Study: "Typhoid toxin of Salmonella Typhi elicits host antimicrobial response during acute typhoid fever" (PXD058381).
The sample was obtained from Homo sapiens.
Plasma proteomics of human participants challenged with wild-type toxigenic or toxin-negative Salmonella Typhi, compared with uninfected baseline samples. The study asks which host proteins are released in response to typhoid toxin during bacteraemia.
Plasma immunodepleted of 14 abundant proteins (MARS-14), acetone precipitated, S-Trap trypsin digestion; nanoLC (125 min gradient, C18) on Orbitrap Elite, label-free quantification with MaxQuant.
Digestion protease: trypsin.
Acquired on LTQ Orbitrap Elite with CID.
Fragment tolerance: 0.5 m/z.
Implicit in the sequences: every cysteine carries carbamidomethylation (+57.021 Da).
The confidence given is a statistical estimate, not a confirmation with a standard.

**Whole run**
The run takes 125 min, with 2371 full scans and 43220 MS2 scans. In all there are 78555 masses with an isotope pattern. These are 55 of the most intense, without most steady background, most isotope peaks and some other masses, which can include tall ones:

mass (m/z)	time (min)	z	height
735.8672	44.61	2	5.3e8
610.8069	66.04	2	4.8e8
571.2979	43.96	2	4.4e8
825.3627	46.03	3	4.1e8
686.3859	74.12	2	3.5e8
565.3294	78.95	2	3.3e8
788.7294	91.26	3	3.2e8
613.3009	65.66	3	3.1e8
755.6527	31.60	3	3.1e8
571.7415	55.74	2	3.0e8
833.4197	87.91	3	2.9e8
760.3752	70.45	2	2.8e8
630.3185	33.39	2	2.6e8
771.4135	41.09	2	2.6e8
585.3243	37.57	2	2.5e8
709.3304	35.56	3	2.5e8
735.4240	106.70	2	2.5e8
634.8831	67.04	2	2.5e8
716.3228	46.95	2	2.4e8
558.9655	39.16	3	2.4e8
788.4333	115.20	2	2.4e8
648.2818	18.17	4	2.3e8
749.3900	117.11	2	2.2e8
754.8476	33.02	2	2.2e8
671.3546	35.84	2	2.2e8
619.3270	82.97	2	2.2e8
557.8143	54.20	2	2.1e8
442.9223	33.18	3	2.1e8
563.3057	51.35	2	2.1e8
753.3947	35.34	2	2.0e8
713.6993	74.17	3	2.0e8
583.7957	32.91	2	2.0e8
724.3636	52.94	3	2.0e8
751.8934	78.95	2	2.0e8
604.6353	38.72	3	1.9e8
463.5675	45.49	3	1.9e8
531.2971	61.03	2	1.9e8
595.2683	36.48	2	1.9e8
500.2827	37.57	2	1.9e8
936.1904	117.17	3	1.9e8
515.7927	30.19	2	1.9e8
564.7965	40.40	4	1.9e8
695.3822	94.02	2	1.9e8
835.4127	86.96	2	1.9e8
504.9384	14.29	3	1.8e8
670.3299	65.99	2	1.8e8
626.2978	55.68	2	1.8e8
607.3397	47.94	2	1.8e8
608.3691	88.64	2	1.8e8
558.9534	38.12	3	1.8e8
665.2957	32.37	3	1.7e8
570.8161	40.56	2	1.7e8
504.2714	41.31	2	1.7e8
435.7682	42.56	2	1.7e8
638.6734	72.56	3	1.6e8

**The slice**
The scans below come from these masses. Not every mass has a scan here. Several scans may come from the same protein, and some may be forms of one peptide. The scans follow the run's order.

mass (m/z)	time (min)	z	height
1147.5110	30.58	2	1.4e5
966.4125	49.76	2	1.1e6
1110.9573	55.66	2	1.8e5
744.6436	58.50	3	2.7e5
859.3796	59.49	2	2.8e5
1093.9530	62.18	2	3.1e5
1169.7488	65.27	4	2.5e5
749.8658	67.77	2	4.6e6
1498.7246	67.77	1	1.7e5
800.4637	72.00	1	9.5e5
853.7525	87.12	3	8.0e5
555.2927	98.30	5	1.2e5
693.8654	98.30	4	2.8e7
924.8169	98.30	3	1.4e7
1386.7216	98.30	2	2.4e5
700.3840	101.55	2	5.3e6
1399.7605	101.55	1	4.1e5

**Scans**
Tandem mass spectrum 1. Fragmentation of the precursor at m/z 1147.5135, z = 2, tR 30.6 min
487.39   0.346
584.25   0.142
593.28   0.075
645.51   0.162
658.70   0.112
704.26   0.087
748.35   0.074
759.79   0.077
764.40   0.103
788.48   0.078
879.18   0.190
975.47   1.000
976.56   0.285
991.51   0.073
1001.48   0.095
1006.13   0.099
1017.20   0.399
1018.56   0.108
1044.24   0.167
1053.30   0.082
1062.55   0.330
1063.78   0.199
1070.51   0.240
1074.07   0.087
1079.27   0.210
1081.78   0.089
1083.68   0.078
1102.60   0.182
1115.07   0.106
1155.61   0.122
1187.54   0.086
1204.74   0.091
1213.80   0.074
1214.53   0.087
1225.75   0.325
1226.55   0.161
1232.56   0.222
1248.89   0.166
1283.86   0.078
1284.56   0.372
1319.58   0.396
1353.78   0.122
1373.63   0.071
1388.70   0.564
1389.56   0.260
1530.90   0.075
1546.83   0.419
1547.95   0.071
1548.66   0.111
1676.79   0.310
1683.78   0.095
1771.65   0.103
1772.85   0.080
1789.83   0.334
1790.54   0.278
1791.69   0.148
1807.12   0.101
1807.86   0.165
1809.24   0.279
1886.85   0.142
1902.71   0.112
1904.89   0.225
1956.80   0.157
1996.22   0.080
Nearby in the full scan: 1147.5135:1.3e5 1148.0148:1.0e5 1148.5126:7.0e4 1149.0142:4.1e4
Likeliest peptide: FNKN[+0.9840]NEGTYYSPNYNPQSR, probability 0.80; or FNKNN[+0.9840]EGTYYSPNYNPQSR, probability 0.15
Interpreted peaks under the best match: 487.39 y4, 748.35 b6, 764.40 y6, 788.48 b7-NH3, 975.47 y8, 976.56 y8 M+1, 1017.20 y17²⁺ or b17²⁺, 1062.55 y9, 1074.07 y18²⁺, 1214.53 b10-H2O, 1225.75 y10, 1232.56 b10, 1319.58 b11, 1388.70 y11, 1389.56 y11 M+1, 1530.90 b13, 1546.83 y13, 1547.95 y13 M+1, 1676.79 b14-NH3, 1789.83 y15, 1807.86 b15, 1886.85 b16-H2O or y16-H2O, 1904.89 y16 or b16

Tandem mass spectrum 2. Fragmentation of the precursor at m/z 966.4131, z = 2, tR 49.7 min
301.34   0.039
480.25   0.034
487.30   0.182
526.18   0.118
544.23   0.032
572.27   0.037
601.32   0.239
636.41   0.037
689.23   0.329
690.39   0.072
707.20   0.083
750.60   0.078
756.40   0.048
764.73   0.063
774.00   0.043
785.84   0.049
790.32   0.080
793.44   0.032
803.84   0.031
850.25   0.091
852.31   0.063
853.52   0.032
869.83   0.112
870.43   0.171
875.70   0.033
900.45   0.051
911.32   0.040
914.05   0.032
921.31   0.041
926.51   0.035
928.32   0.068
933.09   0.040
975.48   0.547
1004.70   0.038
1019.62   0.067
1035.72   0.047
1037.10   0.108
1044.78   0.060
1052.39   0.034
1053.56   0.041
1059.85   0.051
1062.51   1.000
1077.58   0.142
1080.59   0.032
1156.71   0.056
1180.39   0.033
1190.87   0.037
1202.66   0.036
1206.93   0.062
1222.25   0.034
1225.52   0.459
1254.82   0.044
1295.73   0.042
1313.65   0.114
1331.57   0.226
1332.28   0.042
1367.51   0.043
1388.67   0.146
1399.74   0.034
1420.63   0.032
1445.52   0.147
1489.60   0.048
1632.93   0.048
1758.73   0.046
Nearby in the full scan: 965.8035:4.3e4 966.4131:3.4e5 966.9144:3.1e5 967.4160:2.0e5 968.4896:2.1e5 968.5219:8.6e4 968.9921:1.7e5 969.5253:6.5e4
Likeliest peptide: [+27.9949]-NNEGTYYSPNYNPQSR, probability 0.85
Interpreted peaks: 487.30 y4, 526.18 b5-H2O, 544.23 b5, 601.32 y5, 689.23 b6-H2O, 707.20 b6, 774.00 y13²⁺, 852.31 b7-H2O, 870.43 b7, 975.48 y8, 1062.51 y9, 1225.52 y10, 1313.65 b11-H2O, 1331.57 b11, 1388.67 y11, 1445.52 b12, 1489.60 y12

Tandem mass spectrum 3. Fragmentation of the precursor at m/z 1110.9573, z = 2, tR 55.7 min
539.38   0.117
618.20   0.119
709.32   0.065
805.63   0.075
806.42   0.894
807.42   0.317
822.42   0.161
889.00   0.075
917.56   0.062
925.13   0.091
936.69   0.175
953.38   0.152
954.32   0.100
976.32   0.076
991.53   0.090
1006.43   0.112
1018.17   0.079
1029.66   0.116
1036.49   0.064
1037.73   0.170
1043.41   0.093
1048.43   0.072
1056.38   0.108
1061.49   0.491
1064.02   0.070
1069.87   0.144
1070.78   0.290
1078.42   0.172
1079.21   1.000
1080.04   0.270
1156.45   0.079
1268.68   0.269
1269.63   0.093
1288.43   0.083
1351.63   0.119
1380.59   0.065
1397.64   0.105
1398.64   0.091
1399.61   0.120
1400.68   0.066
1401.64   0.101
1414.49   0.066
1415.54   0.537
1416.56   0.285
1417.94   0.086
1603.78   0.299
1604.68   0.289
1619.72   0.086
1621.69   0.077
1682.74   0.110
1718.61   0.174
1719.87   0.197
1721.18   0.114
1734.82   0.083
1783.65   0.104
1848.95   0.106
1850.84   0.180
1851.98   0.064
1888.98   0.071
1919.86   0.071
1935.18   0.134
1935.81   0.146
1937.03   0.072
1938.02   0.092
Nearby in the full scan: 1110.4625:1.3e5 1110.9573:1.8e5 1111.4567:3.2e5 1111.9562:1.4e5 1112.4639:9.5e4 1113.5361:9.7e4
Likeliest peptide: M[+15.9949]HSMN[+0.9840]GFMYGNQPGLTMCK, probability 0.70; or MHSM[+15.9949]N[+0.9840]GFMYGNQPGLTMCK, probability 0.20
Interpreted peaks under the best match: 539.38 y4, 618.20 b5, 709.32 y6, 806.42 y7, 807.42 y7 M+1, 822.42 b7, 917.56 y8-NH3, 953.38 b8, 954.32 b8 M+1, 1048.43 y9, 1156.45 b10-NH3, 1268.68 y11, 1269.63 y11 M+1, 1399.61 y12, 1400.68 y12 M+1, 1415.54 b12, 1416.56 b12 M+1, 1603.78 y14, 1604.68 y14 M+1, 1682.74 b15, 1718.61 y15, 1783.65 b16, 1919.86 y17-NH3

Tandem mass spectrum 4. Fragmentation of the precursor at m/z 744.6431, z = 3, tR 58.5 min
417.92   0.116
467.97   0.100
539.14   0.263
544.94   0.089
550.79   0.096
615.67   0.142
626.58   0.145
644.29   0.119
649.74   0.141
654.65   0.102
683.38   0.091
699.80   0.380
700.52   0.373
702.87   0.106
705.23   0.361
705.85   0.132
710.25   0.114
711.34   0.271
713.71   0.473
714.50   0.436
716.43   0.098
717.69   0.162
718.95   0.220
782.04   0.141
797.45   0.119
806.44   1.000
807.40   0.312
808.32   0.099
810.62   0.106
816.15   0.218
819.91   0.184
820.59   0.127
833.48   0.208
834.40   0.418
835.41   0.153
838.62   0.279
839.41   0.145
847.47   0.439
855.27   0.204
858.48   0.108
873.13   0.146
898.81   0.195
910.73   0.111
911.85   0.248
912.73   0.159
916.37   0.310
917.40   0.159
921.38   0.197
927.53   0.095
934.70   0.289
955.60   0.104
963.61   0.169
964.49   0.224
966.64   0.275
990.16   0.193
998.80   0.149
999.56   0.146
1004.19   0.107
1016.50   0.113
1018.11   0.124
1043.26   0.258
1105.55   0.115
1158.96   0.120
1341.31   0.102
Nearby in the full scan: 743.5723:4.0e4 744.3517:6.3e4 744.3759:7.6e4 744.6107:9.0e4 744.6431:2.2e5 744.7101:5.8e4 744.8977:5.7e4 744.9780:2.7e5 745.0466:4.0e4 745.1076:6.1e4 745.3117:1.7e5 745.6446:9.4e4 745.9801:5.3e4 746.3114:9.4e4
Likeliest peptide: [+27.9949]-MHSMNGFMYGNQPGLTMCK, probability 0.35
Interpreted peaks: 467.97 y8²⁺, 649.74 b11²⁺, 700.52 y12²⁺, 713.71 b12²⁺, 782.04 b14-H2O²⁺, 806.44 y7, 807.40 y7 M+1, 833.48 b7, 838.62 b15-H2O²⁺, 847.47 b15²⁺, 934.70 y8, 963.61 b17²⁺, 964.49 b8, 1105.55 y10

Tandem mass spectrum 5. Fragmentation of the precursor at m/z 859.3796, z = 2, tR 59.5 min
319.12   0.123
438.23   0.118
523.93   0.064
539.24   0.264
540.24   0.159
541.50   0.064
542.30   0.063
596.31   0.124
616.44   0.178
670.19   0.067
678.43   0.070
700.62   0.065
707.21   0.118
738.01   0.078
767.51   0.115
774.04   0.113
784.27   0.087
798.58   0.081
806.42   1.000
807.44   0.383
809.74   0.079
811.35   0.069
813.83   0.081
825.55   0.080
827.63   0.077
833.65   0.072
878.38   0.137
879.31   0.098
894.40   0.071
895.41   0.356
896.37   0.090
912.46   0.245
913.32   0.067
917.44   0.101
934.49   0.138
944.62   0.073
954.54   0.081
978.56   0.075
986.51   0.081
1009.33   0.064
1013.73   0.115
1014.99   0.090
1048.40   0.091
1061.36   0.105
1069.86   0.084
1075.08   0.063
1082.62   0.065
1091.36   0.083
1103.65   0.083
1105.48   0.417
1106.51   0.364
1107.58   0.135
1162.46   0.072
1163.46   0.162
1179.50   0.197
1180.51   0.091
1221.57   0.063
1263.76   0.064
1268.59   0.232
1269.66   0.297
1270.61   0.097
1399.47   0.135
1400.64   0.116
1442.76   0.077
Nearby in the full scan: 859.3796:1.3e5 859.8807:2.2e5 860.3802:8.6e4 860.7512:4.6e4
Likeliest peptide: NGFMYGNQPGLTMCK, probability 0.99
Interpreted peaks: 319.12 b3, 438.23 y3, 539.24 y4, 596.31 b5-NH3, 670.19 b6, 700.62 y12²⁺, 774.04 y13²⁺, 784.27 b7, 806.42 y7, 807.44 y7 M+1, 894.40 b8-H2O, 895.41 b8-NH3, 896.37 b8-NH3 M+1, 912.46 b8, 913.32 b8 M+1, 917.44 y8-NH3, 934.49 y8, 1009.33 b9, 1048.40 y9 or b10-H2O, 1105.48 y10, 1106.51 y10 M+1, 1162.46 b11-NH3, 1179.50 b11, 1180.51 b11 M+1, 1268.59 y11

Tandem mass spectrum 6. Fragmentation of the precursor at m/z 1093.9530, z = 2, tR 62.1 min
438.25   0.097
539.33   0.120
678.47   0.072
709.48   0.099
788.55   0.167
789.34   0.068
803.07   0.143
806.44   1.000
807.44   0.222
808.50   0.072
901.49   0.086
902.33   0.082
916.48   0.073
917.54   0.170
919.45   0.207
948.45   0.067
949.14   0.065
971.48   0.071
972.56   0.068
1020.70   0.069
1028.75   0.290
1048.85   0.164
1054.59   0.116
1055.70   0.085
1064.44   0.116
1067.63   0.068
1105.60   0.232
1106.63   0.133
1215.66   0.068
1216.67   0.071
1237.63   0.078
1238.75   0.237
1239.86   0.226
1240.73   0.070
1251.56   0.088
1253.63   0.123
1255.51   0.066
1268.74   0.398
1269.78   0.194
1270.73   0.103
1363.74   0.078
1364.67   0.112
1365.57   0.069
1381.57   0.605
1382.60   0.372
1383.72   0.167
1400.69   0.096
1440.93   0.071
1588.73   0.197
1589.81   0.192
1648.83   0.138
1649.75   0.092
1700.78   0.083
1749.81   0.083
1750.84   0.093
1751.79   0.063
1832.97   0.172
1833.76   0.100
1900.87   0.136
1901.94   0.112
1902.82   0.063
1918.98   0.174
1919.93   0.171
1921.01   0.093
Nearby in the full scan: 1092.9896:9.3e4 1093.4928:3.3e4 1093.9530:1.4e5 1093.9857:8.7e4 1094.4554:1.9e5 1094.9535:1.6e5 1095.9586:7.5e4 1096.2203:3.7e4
Relative to scan 5, the neutral mass is about 469.15 Da heavier. The peaks in common include scan 5's y3, y4, y7, y10 and y11. Shifted by that mass: scan 5's b7 to 1253.63 (b11 here), b8 to 1381.57 (b12 here), b11 to 1648.83 (b15 here).
Likeliest peptide: MHSMN[-17.0265]GFMYGNQPGLTMCK, probability 0.70
Interpreted peaks: 438.25 y3, 539.33 y4, 709.48 y6, 788.55 y7-H2O or b7, 806.44 y7, 807.44 y7 M+1, 901.49 b8-H2O, 917.54 y8-NH3, 919.45 b8, 1028.75 y18²⁺, 1054.59 a9, 1064.44 b9-H2O, 1105.60 y10, 1106.63 y10 M+1, 1253.63 b11, 1268.74 y11, 1269.78 y11 M+1, 1363.74 b12-H2O, 1364.67 b12-NH3, 1365.57 b12-NH3 M+1, 1381.57 b12, 1382.60 b12 M+1, 1648.83 b15, 1649.75 b15 M+1, 1700.78 y15, 1749.81 b16, 1750.84 b16 M+1, 1900.87 y17-H2O, 1918.98 y17, 1919.93 y17 M+1

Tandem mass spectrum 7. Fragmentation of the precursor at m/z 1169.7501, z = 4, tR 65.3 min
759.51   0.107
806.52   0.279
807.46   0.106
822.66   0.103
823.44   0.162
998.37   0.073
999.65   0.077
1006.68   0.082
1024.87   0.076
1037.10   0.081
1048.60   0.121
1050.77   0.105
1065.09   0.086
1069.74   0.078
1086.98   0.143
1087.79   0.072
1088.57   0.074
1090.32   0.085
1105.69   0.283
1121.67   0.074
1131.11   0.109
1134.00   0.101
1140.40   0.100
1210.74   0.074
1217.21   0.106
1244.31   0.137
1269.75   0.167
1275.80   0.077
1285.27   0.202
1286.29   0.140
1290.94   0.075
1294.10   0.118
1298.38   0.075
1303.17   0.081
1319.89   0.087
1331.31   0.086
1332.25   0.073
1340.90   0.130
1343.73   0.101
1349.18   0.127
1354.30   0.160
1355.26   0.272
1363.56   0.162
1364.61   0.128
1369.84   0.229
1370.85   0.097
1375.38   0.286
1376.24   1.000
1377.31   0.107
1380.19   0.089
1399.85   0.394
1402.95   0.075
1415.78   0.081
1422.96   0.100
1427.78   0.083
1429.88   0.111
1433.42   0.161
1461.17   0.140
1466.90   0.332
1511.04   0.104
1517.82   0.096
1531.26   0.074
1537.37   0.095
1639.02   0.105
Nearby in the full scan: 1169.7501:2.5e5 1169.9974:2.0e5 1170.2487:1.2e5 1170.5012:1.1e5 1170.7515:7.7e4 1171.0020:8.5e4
Likeliest peptide: MFTTAPDQVDKEDEDFQESNKM[+15.9949]HSMNGFMYGNQPGLTMCK as its M+1 isotope, probability 0.30
Interpreted peaks: 806.52 y7, 807.46 y7 M+1, 999.65 b17²⁺, 1037.10 y18²⁺, 1048.60 y9, 1105.69 y10, 1290.94 b33³⁺, 1363.56 b12, 1364.61 b12 M+1, 1399.85 y12, 1639.02 b28²⁺

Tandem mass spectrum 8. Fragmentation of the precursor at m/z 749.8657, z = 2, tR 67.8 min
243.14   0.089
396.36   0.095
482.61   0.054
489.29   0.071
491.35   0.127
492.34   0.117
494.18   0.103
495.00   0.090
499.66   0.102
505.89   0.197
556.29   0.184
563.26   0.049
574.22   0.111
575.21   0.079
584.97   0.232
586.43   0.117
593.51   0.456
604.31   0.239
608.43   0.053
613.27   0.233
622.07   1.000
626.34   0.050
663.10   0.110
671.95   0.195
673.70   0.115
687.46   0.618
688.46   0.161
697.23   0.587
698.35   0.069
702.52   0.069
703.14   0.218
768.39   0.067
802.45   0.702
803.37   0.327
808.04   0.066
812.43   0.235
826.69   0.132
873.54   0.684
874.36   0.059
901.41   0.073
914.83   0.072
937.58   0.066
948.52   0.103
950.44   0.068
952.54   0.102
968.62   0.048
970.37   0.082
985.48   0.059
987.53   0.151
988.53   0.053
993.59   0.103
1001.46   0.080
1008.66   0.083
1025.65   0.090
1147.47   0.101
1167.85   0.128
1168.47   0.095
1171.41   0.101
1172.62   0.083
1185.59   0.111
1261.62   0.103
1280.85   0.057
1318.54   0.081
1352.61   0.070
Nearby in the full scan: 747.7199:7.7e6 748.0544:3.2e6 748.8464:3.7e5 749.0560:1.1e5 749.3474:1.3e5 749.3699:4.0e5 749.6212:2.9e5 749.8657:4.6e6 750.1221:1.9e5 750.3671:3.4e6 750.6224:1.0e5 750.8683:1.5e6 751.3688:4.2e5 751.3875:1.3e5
Likeliest peptide: [+27.9949]-EVGPTNADPVCLAK, probability 0.85
Interpreted peaks: 491.35 y4, 494.18 b5-H2O or y9²⁺, 593.51 y11²⁺, 608.43 b6-H2O, 622.07 y12²⁺, 626.34 b6, 687.46 y6, 688.46 y6 M+1, 697.23 b7, 698.35 b7 M+1, 802.45 y7, 803.37 y7 M+1, 812.43 b8, 873.54 y8, 874.36 y8 M+1, 987.53 y9, 988.53 y9 M+1, 1008.66 b10, 1168.47 b11, 1185.59 y11, 1352.61 b13

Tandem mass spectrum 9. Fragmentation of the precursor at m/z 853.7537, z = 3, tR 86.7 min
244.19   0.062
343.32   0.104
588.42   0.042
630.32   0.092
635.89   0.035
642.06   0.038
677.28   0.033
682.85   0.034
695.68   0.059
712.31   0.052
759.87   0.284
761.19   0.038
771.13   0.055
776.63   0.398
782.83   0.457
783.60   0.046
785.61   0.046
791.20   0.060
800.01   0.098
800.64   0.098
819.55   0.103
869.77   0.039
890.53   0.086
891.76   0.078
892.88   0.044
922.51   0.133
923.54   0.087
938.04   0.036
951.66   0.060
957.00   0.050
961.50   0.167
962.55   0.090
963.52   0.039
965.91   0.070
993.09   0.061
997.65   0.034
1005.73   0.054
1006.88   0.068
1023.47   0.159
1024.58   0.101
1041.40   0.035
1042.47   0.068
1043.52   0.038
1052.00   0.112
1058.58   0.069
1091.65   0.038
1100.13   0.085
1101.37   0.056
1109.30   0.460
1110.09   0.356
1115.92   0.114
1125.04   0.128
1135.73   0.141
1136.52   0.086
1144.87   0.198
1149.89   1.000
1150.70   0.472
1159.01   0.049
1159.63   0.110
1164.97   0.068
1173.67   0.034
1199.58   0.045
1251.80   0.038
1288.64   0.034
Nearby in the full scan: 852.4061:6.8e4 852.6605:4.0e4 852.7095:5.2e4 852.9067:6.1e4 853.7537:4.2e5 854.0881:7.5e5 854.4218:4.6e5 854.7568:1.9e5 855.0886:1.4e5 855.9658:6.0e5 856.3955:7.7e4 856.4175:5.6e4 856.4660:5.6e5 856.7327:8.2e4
Likeliest peptide: [+27.9949]-SVPPSASHVAPTETFTYEWTVPK, probability 0.70; or S[+27.9949]VPPSASHVAPTETFTYEWTVPK, probability 0.10
Interpreted peaks under the best match: 244.19 y2, 343.32 y3, 630.32 y5, 759.87 b15-H2O²⁺, 782.83 y21³⁺, 800.01 y13²⁺, 819.55 b16²⁺, 890.53 b9, 922.51 y7, 923.54 y7 M+1, 961.50 b10, 962.55 b10 M+1, 1023.47 y8, 1024.58 y8 M+1, 1058.58 b11, 1100.13 b20-H2O²⁺, 1109.30 b20²⁺, 1125.04 y20²⁺, 1149.89 b21-H2O²⁺, 1159.63 b12, 1288.64 b13

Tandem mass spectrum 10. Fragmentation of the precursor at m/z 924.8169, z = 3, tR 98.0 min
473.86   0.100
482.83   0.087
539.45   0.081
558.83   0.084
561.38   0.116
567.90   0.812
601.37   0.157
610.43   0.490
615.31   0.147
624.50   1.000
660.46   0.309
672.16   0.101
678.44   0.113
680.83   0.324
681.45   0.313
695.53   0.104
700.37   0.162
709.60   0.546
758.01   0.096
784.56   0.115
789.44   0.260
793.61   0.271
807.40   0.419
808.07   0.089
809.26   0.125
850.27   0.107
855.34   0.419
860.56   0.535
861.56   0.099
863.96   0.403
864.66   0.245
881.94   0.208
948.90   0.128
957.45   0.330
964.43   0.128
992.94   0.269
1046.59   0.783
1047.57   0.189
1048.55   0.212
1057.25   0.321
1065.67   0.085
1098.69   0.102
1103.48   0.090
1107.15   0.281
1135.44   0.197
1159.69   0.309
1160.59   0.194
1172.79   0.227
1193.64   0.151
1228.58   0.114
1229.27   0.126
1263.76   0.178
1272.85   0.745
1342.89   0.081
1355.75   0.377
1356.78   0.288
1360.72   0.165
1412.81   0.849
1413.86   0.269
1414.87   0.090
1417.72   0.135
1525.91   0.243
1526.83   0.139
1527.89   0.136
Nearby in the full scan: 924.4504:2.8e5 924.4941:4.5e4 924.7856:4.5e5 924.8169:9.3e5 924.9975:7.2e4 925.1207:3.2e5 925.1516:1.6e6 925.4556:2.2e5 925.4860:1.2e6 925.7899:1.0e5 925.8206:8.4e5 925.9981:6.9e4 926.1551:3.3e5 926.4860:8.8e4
Likeliest peptide: ERGPEEEHLGILGPVIWAEVGDTIR, probability 0.99
Interpreted peaks: 482.83 b8²⁺, 539.45 b9²⁺, 561.38 y5, 567.90 b10²⁺, 624.50 b11²⁺, 660.46 y6, 678.44 y12²⁺, 680.83 b12²⁺, 700.37 b13-H2O²⁺, 709.60 b13²⁺, 758.01 b14²⁺, 789.44 y7, 807.40 b15²⁺, 860.56 y8, 861.56 y8 M+1, 863.96 b16²⁺, 881.94 y24³⁺, 957.45 b17²⁺, 964.43 b8, 1046.59 y9, 1047.57 y9 M+1, 1057.25 b19²⁺, 1135.44 b21²⁺, 1159.69 y10, 1160.59 y10 M+1, 1355.75 y12, 1356.78 y12 M+1, 1360.72 b12, 1412.81 y13, 1413.86 y13 M+1, 1417.72 b13, 1525.91 y14, 1526.83 y14 M+1

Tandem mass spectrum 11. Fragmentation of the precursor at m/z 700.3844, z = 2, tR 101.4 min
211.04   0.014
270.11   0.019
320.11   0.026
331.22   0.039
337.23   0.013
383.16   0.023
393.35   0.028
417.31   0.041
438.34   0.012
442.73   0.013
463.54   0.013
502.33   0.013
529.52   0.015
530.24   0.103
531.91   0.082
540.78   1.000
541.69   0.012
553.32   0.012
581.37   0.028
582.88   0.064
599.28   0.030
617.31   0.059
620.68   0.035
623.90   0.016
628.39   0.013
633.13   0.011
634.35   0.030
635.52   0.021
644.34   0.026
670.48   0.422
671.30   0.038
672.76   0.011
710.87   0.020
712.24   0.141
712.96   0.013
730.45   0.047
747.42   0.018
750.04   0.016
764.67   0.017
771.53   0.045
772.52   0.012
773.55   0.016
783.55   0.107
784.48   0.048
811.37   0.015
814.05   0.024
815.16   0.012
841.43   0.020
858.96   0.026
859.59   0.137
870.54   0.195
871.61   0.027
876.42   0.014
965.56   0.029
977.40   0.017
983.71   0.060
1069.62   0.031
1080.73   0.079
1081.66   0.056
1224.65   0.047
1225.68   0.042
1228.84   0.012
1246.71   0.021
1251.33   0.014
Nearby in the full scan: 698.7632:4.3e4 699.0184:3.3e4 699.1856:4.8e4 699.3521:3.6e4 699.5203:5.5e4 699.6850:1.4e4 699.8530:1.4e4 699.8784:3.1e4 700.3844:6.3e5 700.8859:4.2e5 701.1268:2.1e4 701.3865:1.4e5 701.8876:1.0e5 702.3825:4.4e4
Likeliest peptide: [+27.9949]-GAYPLSIEPIGVR, probability 0.85
Interpreted peaks: 320.11 b3, 331.22 y3, 417.31 b4, 530.24 b5, 531.91 y10-H2O²⁺, 540.78 y10²⁺, 599.28 b6-H2O, 617.31 b6, 670.48 y6, 671.30 y6 M+1, 730.45 b7, 783.55 y7, 784.48 y7 M+1, 841.43 b8-H2O, 859.59 b8, 870.54 y8, 871.61 y8 M+1, 965.56 y9-H2O, 983.71 y9, 1069.62 b10, 1080.73 y10, 1081.66 y10 M+1

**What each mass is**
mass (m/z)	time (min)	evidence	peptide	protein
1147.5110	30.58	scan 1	FNKN[+0.9840]NEGTYYSPNYNPQSR (site uncertain)	CP
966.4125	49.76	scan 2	[+27.9949]-NNEGTYYSPNYNPQSR	CP
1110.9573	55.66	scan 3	M[+15.9949]HSMN[+0.9840]GFMYGNQPGLTMCK (site uncertain)	CP
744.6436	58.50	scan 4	[+27.9949]-MHSMNGFMYGNQPGLTMCK (only a guess)	CP, if the peptide is right
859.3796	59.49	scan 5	NGFMYGNQPGLTMCK	CP
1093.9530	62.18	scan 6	MHSMN[-17.0265]GFMYGNQPGLTMCK (uncertain)	CP, if the peptide is right
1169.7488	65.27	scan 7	MFTTAPDQVDKEDEDFQESNKM[+15.9949]HSMNGFMYGNQPGLTMCK as its M+1 isotope (only a guess)	CP, if the peptide is right
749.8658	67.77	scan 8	[+27.9949]-EVGPTNADPVCLAK	CP
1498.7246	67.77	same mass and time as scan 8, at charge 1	[+27.9949]-EVGPTNADPVCLAK	CP
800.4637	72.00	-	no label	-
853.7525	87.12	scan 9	[+27.9949]-SVPPSASHVAPTETFTYEWTVPK (uncertain)	CP, if the peptide is right
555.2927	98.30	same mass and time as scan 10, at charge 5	ERGPEEEHLGILGPVIWAEVGDTIR	CP
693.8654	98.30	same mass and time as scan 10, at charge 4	ERGPEEEHLGILGPVIWAEVGDTIR	CP
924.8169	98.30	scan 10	ERGPEEEHLGILGPVIWAEVGDTIR	CP
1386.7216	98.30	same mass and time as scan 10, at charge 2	ERGPEEEHLGILGPVIWAEVGDTIR	CP
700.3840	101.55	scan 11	[+27.9949]-GAYPLSIEPIGVR	CP
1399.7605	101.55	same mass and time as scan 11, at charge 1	[+27.9949]-GAYPLSIEPIGVR	CP

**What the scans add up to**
- Scans 1, 2, 3, 5, 8, 10 and 11: 7 peptides of Ceruloplasmin (CP, P00450). These scans cover residues 438-462, 469-500, 524-537 and 620-638 of its 1065 residues. Scans 4, 6, 7 and 9 may belong here too.